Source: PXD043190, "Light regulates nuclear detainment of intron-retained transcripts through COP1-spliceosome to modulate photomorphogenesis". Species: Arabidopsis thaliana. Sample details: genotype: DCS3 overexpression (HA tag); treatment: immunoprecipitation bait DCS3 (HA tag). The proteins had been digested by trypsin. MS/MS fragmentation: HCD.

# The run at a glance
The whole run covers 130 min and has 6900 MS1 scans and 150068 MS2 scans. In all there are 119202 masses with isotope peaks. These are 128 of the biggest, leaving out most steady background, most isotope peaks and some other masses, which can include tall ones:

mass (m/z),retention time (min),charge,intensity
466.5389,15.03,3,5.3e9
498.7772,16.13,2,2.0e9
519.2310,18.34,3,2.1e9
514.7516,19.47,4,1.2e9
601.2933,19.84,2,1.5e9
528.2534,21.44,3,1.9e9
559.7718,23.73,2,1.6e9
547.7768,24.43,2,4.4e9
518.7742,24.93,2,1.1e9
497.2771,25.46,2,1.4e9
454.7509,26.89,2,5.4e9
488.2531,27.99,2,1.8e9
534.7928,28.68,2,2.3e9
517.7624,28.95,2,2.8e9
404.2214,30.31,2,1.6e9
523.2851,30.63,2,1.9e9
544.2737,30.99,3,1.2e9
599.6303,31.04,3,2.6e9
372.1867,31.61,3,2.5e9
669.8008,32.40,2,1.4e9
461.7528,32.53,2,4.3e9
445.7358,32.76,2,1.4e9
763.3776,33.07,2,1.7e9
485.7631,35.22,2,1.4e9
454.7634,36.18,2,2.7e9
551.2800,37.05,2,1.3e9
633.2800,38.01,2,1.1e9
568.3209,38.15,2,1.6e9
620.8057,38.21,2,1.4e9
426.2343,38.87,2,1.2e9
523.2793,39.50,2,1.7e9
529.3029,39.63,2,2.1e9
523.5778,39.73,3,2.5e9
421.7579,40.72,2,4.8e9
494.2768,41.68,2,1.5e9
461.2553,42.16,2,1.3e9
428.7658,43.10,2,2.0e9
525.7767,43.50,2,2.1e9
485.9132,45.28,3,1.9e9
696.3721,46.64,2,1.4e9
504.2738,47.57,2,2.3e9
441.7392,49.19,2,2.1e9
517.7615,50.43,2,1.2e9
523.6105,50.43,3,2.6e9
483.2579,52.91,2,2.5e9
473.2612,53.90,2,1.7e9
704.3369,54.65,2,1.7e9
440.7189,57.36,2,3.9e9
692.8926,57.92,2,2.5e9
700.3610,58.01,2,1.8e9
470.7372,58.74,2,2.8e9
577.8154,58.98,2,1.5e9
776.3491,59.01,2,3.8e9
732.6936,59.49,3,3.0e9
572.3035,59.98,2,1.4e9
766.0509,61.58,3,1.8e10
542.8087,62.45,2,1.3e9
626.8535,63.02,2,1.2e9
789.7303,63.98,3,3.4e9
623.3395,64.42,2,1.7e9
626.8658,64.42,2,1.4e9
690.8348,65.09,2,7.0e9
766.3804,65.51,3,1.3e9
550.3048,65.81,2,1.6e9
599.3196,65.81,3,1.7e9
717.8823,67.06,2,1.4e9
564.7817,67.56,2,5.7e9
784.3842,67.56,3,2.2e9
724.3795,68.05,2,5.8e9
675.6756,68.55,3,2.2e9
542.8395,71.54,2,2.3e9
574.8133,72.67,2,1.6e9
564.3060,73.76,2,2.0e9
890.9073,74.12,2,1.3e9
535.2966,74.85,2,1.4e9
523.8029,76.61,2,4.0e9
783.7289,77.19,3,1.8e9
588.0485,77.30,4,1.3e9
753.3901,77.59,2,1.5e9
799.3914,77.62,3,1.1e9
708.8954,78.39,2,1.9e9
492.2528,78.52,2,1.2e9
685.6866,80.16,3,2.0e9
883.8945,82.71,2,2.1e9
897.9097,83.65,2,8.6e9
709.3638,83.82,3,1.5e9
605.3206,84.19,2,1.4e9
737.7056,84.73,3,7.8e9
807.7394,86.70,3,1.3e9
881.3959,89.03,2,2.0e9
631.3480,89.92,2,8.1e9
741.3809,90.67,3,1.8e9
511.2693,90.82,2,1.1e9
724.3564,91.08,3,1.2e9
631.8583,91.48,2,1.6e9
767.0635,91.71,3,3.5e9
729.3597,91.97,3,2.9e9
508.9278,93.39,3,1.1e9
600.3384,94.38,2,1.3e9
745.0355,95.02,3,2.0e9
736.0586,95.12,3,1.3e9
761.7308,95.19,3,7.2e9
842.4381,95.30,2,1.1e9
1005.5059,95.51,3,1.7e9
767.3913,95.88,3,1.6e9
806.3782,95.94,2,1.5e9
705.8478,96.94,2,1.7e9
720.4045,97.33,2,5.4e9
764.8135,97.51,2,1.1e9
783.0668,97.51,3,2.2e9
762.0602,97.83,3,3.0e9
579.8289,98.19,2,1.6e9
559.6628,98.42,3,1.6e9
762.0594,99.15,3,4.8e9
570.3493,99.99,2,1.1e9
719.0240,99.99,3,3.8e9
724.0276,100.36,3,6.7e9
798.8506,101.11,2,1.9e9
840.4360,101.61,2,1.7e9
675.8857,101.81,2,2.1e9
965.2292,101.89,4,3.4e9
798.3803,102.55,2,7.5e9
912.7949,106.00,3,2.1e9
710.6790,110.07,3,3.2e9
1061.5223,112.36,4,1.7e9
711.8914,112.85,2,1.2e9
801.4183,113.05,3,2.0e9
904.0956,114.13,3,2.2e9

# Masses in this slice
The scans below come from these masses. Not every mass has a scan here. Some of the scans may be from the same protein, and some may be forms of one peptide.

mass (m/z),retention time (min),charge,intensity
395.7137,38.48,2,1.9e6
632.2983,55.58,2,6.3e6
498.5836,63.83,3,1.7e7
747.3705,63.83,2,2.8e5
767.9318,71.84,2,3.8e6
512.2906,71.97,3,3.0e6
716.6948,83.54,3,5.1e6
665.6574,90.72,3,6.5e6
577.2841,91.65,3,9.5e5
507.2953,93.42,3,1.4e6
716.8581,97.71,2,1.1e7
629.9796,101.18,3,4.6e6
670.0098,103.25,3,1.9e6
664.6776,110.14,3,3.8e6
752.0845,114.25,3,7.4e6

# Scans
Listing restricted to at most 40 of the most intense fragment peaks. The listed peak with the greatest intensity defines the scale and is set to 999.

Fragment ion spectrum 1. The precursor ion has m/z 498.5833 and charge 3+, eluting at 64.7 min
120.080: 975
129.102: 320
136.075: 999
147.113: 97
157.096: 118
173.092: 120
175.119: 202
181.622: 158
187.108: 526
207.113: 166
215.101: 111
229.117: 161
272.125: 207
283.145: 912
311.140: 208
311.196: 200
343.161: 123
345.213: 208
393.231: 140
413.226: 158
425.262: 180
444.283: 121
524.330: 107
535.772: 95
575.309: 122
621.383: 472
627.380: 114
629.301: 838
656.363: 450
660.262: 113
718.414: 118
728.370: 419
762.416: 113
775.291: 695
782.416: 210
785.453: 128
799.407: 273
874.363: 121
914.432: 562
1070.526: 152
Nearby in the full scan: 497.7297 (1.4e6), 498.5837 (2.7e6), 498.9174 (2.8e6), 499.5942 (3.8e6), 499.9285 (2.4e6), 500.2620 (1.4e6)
Assignments:
Imm-F	120.08
int. GV-CO	129.10
Imm-Y	136.08
int. GV	157.10
y(1)	175.12
int. VS	187.11
y(3)++	207.11
int. VD	215.10
int. GVD	272.13
a(2)	283.15
b(2)	311.14
int. GVDA	343.16
y(3)	413.23
y(10)++	535.77
y(5)	629.30
y(6)	728.37
y(7)	799.41
y(8)	914.43
y(10)	1070.53
Interpretation: FYLGVDAVSEHTR
Estimated confidence: 99%
Protein: Auxin transport protein BIG (BIG, Q9SRU2)

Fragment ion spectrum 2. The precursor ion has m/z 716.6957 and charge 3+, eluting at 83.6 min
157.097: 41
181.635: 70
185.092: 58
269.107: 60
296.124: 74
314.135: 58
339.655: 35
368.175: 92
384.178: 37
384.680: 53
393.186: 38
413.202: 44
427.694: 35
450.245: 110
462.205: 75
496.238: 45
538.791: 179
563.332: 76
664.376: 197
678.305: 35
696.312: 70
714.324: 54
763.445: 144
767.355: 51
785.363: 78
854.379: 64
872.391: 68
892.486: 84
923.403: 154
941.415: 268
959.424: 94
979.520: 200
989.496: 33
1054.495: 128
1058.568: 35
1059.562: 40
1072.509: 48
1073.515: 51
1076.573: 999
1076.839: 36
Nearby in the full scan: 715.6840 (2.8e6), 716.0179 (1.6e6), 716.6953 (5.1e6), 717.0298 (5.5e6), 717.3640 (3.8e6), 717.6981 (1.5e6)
Assignments:
int. VG	157.10
int. PS	185.09
b(2)	269.11
int. PSE-H2O	296.12
int. PSE	314.14
b(3)	368.18
b(8)-H2O++	384.18
b(8)++	393.19
int. PSEV	413.20
b(9)-H2O++	427.69
y(3)	450.25
y(9)++	538.79
y(4)	563.33
y(5)	664.38
b(7)-H2O	696.31
b(7)	714.32
y(6)	763.45
b(8)-H2O	767.36
b(8)	785.36
b(9)-H2O	854.38
b(9)	872.39
y(7)	892.49
b(10)-H2O	941.42
b(10)	959.42
y(8)	979.52
b(11)-H2O	1054.50
y(9)-H2O	1058.57
y(9)-H2O 13C	1059.56
b(11)	1072.51
b(11) 13C	1073.52
y(9)	1076.57
Interpretation: MHVGTTSASSIPSEVTIFQR
Estimated confidence: 99%
Protein: Auxin transport protein BIG (BIG, Q9SRU2)

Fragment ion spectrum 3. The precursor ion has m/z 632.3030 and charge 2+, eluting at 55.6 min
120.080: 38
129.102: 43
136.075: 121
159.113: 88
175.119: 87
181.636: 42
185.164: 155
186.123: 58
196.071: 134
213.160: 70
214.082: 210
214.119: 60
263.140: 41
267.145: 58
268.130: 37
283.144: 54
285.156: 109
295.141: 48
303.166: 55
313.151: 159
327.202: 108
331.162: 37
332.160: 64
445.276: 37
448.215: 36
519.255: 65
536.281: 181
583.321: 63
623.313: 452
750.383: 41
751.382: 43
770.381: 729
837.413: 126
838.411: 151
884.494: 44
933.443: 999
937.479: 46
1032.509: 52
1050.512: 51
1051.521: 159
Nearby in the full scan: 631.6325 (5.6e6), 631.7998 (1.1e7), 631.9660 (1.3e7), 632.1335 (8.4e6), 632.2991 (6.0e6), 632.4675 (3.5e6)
Assignments:
Imm-F	120.08
Imm-Y	136.08
y(1)	175.12
b(3)-H2O	214.08
int. VY	263.14
a(4)	303.17
b(4)-H2O	313.15
b(4)	331.16
int. FSP	332.16
y(4)-NH3	519.26
y(4)	536.28
y(5)	623.31
y(6)	770.38
y(7)	933.44
y(8)	1032.51
Interpretation: GSSVYFSPTYR
Estimated confidence: 99%
Protein: Auxin transport protein BIG (BIG, Q9SRU2)

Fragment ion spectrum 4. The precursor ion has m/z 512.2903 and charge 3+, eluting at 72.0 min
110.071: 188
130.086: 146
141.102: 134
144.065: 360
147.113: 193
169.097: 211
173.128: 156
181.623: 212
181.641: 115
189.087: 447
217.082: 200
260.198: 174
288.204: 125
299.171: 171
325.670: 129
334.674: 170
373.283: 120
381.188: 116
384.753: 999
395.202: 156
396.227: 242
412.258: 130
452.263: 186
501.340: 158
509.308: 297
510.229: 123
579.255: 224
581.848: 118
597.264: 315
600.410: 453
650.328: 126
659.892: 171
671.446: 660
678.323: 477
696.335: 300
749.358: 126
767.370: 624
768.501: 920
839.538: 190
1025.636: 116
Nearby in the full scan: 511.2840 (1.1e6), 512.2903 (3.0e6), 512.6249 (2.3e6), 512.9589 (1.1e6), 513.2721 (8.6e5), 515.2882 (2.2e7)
Assignments:
Imm-H	110.07
y(1)-NH3	130.09
int. AP-CO	141.10
y(1)	147.11
int. AP	169.10
a(2)	189.09
b(2)	217.08
y(2)	260.20
int. AVQ	299.17
y(3)	373.28
int. GVHS	381.19
y(7)++	384.75
int. TGVH	395.20
int. PAVQ	396.23
int. AVQL	412.26
y(4)	501.34
int. PAVQL	509.31
b(5)	510.23
b(6)-H2O	579.26
y(11)++	581.85
b(6)	597.26
y(5)	600.41
y(13)++	659.89
y(6)	671.45
b(7)-H2O	678.32
b(7)	696.34
b(8)-H2O	749.36
b(8)	767.37
y(7)	768.50
y(8)	839.54
y(10)	1025.64
Interpretation: DTGVHSVAPAVQLLK
Estimated confidence: 99%
Protein: Auxin transport protein BIG (BIG, Q9SRU2)

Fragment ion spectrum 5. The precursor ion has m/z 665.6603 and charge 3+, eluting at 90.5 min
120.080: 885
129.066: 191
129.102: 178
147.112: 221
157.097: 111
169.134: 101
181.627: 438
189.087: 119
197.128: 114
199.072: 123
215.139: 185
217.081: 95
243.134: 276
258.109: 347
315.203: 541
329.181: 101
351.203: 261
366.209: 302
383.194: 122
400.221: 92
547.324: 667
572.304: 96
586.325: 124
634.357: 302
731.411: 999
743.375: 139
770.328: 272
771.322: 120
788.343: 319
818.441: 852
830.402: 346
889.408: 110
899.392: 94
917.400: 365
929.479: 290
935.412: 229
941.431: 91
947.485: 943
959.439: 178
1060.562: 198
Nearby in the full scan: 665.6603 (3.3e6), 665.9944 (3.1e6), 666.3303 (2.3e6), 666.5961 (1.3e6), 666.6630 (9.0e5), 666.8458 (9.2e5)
Assignments:
Imm-F	120.08
y(1)-H2O	129.10
y(1)	147.11
int. VG	157.10
int. PV-CO	169.13
int. SE-CO	189.09
int. PV	197.13
b(2)-NH3	199.07
int. IE-CO	215.14
int. SE	217.08
int. IE	243.13
b(3)	329.18
y(3)	351.20
y(7)++	366.21
b(4)-NH3	383.19
b(4)	400.22
y(5)	547.32
y(6)	634.36
y(7)	731.41
b(8)-H2O	770.33
b(8)-NH3	771.32
b(8)	788.34
y(8)	818.44
b(9)-H2O	917.40
y(9)-H2O	929.48
b(9)	935.41
y(9)	947.49
y(10)	1060.56
Interpretation: QSLASEDGFIESPSPVGFK
Estimated confidence: 99%
Protein: Auxin transport protein BIG (BIG, Q9SRU2)

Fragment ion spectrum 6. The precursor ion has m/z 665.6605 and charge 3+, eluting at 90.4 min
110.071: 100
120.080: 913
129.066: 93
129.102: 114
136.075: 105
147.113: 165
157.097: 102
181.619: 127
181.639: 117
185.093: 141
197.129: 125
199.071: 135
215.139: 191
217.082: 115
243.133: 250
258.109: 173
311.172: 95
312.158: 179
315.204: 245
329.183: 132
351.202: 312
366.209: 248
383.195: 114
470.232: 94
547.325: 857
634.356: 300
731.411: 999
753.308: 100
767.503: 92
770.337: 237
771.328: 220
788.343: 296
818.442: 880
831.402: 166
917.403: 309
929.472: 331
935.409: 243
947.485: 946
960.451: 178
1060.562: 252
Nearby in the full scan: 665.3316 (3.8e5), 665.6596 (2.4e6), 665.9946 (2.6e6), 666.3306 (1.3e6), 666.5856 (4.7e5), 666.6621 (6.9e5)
Same precursor as scan 5 and at about the same time. The peaks in common include scan 5's y(3), y(5), y(6), y(7), y(7)++, y(8), y(9) and y(10).
Assignments:
Imm-F	120.08
y(1)-H2O	129.10
y(1)	147.11
int. VG	157.10
int. SP	185.09
int. PV	197.13
b(2)-NH3	199.07
int. IE-CO	215.14
int. SE	217.08
int. IE	243.13
b(3)-H2O	311.17
b(3)-NH3	312.16
b(3)	329.18
y(3)	351.20
y(7)++	366.21
b(4)-NH3	383.20
y(5)	547.33
y(6)	634.36
y(7)	731.41
b(8)-H2O	770.34
b(8)	788.34
y(8)	818.44
b(9)-H2O	917.40
y(9)-H2O	929.47
b(9)	935.41
y(9)	947.49
y(10)	1060.56
Interpretation: QSLASEDGFIESPSPVGFK
Estimated confidence: 99%
Protein: Auxin transport protein BIG (BIG, Q9SRU2)

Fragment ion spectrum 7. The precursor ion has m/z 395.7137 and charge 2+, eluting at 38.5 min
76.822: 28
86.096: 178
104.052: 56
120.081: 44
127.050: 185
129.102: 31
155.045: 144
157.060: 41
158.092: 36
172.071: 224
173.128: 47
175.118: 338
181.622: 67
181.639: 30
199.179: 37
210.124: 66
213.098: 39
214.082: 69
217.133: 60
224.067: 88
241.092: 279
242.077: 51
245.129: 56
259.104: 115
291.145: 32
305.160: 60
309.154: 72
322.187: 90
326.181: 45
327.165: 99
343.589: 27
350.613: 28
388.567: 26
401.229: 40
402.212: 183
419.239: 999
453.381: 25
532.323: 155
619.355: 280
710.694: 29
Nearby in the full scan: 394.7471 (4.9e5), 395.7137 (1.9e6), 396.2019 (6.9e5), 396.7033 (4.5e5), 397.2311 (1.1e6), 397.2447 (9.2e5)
Assignments:
Imm-L/I	86.10
Imm-F	120.08
b(2)-NH3	155.05
y(1)-NH3	158.09
b(2)	172.07
y(1)	175.12
int. PF-CO	217.13
b(3)-H2O	241.09
b(3)-NH3	242.08
int. PF	245.13
b(3)	259.10
y(2)-NH3	305.16
y(2)	322.19
y(3)-H2O	401.23
y(3)-NH3	402.21
y(3)	419.24
y(4)	532.32
y(5)	619.36
Interpretation: GNSLPFR
Estimated confidence: 99%
Protein: Auxin transport protein BIG (BIG, Q9SRU2)

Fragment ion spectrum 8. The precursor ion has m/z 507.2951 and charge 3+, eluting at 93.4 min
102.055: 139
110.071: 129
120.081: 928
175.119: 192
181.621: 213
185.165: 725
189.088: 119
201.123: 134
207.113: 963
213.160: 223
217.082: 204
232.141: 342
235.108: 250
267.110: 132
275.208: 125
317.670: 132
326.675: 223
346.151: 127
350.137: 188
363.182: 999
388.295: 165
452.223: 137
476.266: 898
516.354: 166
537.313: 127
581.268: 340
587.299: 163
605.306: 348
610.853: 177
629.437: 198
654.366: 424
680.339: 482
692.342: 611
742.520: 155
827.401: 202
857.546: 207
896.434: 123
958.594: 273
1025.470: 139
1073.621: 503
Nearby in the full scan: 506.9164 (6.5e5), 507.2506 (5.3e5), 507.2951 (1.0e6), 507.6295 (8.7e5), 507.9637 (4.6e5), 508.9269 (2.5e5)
Assignments:
Imm-F	120.08
a(2)	185.17
b(2)	213.16
y(2)	275.21
int. SFD	350.14
y(3)	388.30
y(4)	516.35
y(9)++	537.31
y(10)++	610.85
y(5)	629.44
y(11)++	654.37
y(6)	742.52
y(7)	857.55
y(8)	958.59
y(9)	1073.62
Interpretation: VLSFDTDLLQLKK
Estimated confidence: 99%
Protein: Auxin transport protein BIG (BIG, Q9SRU2)
Likely co-fragmented peptide: GGSLHEVFSELMGR, charge 3, m/z 506.92; its peaks: y(1) 175.12, y(2) 232.14, y(3) 363.18, b(5) 452.22, y(4) 476.27, b(6) 581.27, y(5) 605.31, b(7) 680.34, y(6) 692.34, b(8) 827.40

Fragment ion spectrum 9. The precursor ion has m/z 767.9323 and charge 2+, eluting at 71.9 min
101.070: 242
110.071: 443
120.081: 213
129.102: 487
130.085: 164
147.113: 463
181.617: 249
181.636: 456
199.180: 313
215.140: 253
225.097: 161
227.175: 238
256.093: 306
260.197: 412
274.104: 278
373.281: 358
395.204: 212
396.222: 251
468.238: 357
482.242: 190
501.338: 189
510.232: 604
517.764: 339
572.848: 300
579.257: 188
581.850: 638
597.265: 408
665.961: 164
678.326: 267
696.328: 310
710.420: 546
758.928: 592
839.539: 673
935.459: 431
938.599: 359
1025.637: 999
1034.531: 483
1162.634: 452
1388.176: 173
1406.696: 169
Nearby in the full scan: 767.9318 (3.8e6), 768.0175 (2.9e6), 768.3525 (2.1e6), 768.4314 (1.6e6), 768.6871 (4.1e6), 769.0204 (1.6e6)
The same neutral mass as scan 4, at another charge and at about the same time. Shared peaks include scan 4's b(7), y(1), y(2), y(3), y(4), y(8), y(10) and y(11)++.
Assignments:
Imm-Q	101.07
Imm-H	110.07
y(1)-H2O	129.10
y(1)-NH3	130.09
y(1)	147.11
int. LL-CO	199.18
int. HS	225.10
int. LL	227.18
b(3)-H2O	256.09
y(2)	260.20
b(3)	274.10
y(3)	373.28
int. TGVH	395.20
int. PAVQ	396.22
b(10)++	468.24
y(4)	501.34
b(5)	510.23
b(11)++	517.76
y(11)-H2O++	572.85
b(6)-H2O	579.26
y(11)++	581.85
b(6)	597.27
b(7)-H2O	678.33
b(7)	696.33
y(14)++	710.42
parent-H2O++	758.93
y(8)	839.54
b(10)	935.46
y(9)	938.60
y(10)	1025.64
b(11)	1034.53
Interpretation: DTGVHSVAPAVQLLK
Estimated confidence: 98%
Protein: Auxin transport protein BIG (BIG, Q9SRU2)

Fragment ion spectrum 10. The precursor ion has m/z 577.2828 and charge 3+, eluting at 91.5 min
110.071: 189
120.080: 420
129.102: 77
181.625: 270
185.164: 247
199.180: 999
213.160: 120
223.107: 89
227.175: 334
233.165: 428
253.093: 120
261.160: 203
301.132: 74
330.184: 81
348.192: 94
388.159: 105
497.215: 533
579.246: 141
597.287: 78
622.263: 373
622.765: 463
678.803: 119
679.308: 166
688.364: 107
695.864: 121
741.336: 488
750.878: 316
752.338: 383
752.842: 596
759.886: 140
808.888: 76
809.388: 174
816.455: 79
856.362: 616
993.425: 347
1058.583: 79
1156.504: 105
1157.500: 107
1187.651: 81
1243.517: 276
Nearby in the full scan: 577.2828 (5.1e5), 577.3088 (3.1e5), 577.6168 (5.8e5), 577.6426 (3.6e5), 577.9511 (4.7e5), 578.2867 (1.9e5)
Assignments:
Imm-H	110.07
Imm-F	120.08
a(2)	199.18
b(2)	227.18
int. LF-CO	233.17
int. HD	253.09
int. LF	261.16
int. YH	301.13
int. FIS-H2O	330.18
int. FIS	348.19
int. SYH	388.16
y(9)++	497.22
y(5)	597.29
y(11)++	622.26
y(11)++ 13C	622.77
y(12)++	678.80
y(12)++ 13C	679.31
y(7)	741.34
y(13)++	752.34
y(13)++ 13C	752.84
y(14)++	808.89
y(8)	856.36
y(9)	993.43
y(11)	1243.52
Interpretation: LLFISYHDGSSFMGR
Estimated confidence: 99%
Protein: Auxin transport protein BIG (BIG, Q9SRU2)

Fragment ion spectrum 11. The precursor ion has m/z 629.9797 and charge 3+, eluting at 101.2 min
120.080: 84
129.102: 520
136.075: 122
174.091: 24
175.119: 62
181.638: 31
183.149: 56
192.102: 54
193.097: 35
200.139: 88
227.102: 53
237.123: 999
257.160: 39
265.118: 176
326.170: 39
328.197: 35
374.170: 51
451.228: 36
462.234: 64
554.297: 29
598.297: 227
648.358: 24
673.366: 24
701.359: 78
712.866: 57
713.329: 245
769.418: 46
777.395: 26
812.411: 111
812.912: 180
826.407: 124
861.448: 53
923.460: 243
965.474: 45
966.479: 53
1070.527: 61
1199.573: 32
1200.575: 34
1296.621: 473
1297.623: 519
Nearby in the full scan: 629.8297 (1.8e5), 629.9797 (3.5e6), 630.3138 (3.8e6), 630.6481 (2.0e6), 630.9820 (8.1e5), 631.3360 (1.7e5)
Assignments:
Imm-F	120.08
Imm-Y	136.08
y(1)	175.12
int. AK	200.14
int. PE	227.10
a(2)	237.12
int. GAK	257.16
b(2)	265.12
int. PLD	326.17
int. AGAK	328.20
int. PEF	374.17
y(3)	451.23
y(7)++	462.23
y(4)	598.30
y(11)++	712.87
y(5)	713.33
y(14)++	812.41
y(14)++ 13C	812.91
y(6)	826.41
y(7)	923.46
b(9)	965.47
b(9) 13C	966.48
y(8)	1070.53
y(9)	1199.57
y(9) 13C	1200.58
y(10)	1296.62
y(10) 13C	1297.62
Interpretation: TYAGAKPEFPLDFFER
Estimated confidence: 99%
Protein: Auxin transport protein BIG (BIG, Q9SRU2)

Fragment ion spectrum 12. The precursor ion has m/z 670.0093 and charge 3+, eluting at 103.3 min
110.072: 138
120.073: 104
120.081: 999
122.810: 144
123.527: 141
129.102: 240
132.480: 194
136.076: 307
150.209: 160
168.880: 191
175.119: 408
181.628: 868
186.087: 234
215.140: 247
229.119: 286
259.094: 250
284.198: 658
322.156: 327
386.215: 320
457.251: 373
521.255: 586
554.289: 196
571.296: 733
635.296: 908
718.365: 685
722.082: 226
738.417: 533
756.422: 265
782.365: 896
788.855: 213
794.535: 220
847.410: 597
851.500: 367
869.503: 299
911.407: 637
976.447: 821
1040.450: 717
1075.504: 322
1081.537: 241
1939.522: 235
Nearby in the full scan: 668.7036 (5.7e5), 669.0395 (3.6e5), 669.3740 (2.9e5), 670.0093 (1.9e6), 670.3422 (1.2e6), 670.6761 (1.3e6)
Assignments:
Imm-F	120.08
y(1)	175.12
int. NA	186.09
int. VE	229.12
int. EE	259.09
b(3)	284.20
y(2)	322.16
y(3)-CH4SO	386.22
y(4)-CH4SO	457.25
y(4)	521.26
y(5)-CH4SO	571.30
y(5)	635.30
y(6)-CH4SO	718.37
b(9)-H2O	738.42
b(9)	756.42
y(6)	782.37
y(7)-CH4SO	847.41
b(10)-H2O	851.50
b(10)	869.50
y(7)	911.41
y(8)-CH4SO	976.45
y(8)	1040.45
Interpretation: LGILGTGGSIVEEFNAQM[Oxidation]R
Estimated confidence: 99%
Protein: Auxin transport protein BIG (BIG, Q9SRU2)

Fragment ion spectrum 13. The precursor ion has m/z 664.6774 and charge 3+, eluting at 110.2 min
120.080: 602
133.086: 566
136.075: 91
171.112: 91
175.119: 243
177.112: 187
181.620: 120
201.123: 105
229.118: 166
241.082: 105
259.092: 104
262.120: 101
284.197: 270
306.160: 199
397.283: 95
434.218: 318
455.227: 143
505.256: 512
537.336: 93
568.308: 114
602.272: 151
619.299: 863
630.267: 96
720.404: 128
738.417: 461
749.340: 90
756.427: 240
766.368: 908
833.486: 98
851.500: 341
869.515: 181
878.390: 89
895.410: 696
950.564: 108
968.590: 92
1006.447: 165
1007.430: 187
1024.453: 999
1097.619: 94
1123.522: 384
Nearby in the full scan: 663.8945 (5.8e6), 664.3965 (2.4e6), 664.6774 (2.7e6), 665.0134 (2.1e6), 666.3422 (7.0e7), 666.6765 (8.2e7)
Against scan 12, this peptide measures about 16.00 Da lighter. Recurring here: scan 12's b(3), b(9), b(10) and y(1). Moved by the same mass: that scan's y(2) to 306.16, y(4) to 505.26, y(5) to 619.30, y(6) to 766.37, y(7) to 895.41.
Assignments:
Imm-F	120.08
b(2)	171.11
y(1)	175.12
int. SI	201.12
int. VE	229.12
int. EE-H2O	241.08
int. EE	259.09
int. FN	262.12
b(3)	284.20
y(2)	306.16
b(4)	397.28
y(3)	434.22
y(4)	505.26
b(6)-H2O	537.34
y(5)-NH3	602.27
y(5)	619.30
b(9)-H2O	738.42
y(6)-NH3	749.34
b(9)	756.43
y(6)	766.37
b(10)-H2O	851.50
b(10)	869.52
y(7)-NH3	878.39
y(7)	895.41
b(11)-H2O	950.56
y(8)-H2O	1006.45
y(8)-NH3	1007.43
y(8)	1024.45
b(12)	1097.62
y(9)	1123.52
Interpretation: LGILGTGGSIVEEFNAQMR
Estimated confidence: 99%
Protein: Auxin transport protein BIG (BIG, Q9SRU2)

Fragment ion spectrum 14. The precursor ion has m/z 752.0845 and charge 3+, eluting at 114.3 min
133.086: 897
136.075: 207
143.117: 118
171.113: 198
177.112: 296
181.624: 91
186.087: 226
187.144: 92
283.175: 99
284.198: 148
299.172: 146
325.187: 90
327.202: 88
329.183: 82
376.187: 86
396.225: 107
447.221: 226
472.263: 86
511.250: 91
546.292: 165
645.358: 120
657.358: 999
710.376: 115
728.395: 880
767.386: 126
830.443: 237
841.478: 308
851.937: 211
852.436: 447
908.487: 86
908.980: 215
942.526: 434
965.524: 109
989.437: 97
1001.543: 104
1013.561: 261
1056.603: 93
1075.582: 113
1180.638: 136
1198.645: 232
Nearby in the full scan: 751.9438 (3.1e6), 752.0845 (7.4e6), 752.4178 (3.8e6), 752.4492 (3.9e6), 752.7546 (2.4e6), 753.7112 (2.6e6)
Assignments:
a(2)	143.12
b(2)	171.11
int. GQ	186.09
b(3)	284.20
int. GQL	299.17
int. PIN	325.19
y(6)++	329.18
int. IFD	376.19
int. APIN	396.23
y(4)	447.22
int. PINAD	511.25
b(5)	546.29
b(6)	645.36
y(6)	657.36
y(7)	728.40
b(8)	830.44
y(8)	841.48
y(9)	942.53
y(10)	1013.56
b(10)	1056.60
y(12)-H2O	1180.64
y(12)	1198.65
Interpretation: VAIFDVGQLIGQATIAPINADK
Estimated confidence: 99%
Protein: Auxin transport protein BIG (BIG, Q9SRU2)

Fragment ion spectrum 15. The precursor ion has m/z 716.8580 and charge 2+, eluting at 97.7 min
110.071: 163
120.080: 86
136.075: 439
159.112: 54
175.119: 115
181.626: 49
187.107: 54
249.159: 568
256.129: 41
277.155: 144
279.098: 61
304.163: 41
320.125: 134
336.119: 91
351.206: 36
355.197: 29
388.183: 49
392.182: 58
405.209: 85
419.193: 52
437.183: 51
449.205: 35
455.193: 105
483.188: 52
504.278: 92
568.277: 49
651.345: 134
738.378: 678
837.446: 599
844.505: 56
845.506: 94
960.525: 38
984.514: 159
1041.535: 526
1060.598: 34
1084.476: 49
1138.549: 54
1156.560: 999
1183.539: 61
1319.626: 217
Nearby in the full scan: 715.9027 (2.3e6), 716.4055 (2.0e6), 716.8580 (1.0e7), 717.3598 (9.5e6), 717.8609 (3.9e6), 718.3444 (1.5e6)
Assignments:
Imm-F	120.08
Imm-Y	136.08
int. VS-CO	159.11
y(1)	175.12
int. VS	187.11
a(2)	249.16
b(2)	277.16
int. YD	279.10
y(2)	304.16
int. DGF	320.13
int. YDG	336.12
y(3)-NH3	388.18
b(3)	392.18
y(3)	405.21
int. DGFV	419.19
b(4)	449.21
int. YDGF	483.19
y(4)	504.28
y(5)	651.35
y(6)	738.38
y(7)	837.45
y(8)	984.51
y(9)	1041.54
y(10)-H2O	1138.55
y(10)	1156.56
y(11)	1319.63
Interpretation: IYDGFVSFVTER
Estimated confidence: 99%
Protein: Auxin transport protein BIG (BIG, Q9SRU2)

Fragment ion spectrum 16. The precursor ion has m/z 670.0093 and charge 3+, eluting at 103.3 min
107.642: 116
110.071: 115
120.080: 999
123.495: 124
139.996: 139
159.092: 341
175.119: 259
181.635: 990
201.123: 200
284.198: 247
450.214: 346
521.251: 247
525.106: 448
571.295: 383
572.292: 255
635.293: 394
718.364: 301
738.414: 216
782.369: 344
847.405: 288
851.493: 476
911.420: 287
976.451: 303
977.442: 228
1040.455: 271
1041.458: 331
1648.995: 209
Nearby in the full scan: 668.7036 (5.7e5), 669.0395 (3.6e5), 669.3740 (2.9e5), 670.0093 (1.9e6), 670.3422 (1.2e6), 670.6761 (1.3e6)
Same precursor as scan 12 and at about the same time. Shared peaks include that scan's b(3), y(1), y(4), y(5), y(6) and y(8).
Assignments:
Imm-F	120.08
y(1)	175.12
int. SI	201.12
b(3)	284.20
y(3)	450.21
y(4)	521.25
y(5)-CH4SO	571.30
y(5)	635.29
y(6)-CH4SO	718.36
b(9)-H2O	738.41
y(6)	782.37
y(7)-CH4SO	847.41
b(10)-H2O	851.49
y(8)-CH4SO	976.45
y(8)	1040.46
y(8) 13C	1041.46
Interpretation: LGILGTGGSIVEEFNAQM[Oxidation]R
Estimated confidence: 90%
Protein: Auxin transport protein BIG (BIG, Q9SRU2)

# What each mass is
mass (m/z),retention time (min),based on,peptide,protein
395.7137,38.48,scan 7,GNSLPFR,BIG
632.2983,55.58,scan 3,GSSVYFSPTYR,BIG
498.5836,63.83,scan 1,FYLGVDAVSEHTR,BIG
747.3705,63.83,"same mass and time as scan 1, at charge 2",FYLGVDAVSEHTR,BIG
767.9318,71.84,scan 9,DTGVHSVAPAVQLLK,BIG
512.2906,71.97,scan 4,DTGVHSVAPAVQLLK,BIG
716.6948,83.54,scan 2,MHVGTTSASSIPSEVTIFQR,BIG
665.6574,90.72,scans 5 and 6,QSLASEDGFIESPSPVGFK,BIG
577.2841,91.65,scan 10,LLFISYHDGSSFMGR,BIG
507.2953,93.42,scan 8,VLSFDTDLLQLKK,BIG
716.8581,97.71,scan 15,IYDGFVSFVTER,BIG
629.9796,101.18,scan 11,TYAGAKPEFPLDFFER,BIG
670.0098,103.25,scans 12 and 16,LGILGTGGSIVEEFNAQM[Oxidation]R,BIG
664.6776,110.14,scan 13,LGILGTGGSIVEEFNAQMR,BIG
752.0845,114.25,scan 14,VAIFDVGQLIGQATIAPINADK,BIG

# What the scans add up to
- Scans 1, 2, 3, 4, 5, 6, 7, 8, 9, 10, 11, 12, 13, 14, 15 and 16: 12 peptides of Auxin transport protein BIG (BIG, Q9SRU2). These scans cover residues 688-699, 1278-1290, 1375-1381, 1749-1761, 1812-1833, 1994-2019, 2154-2169, 2194-2212, 2229-2248, 2439-2457 and 2527-2541 of its 5098 residues.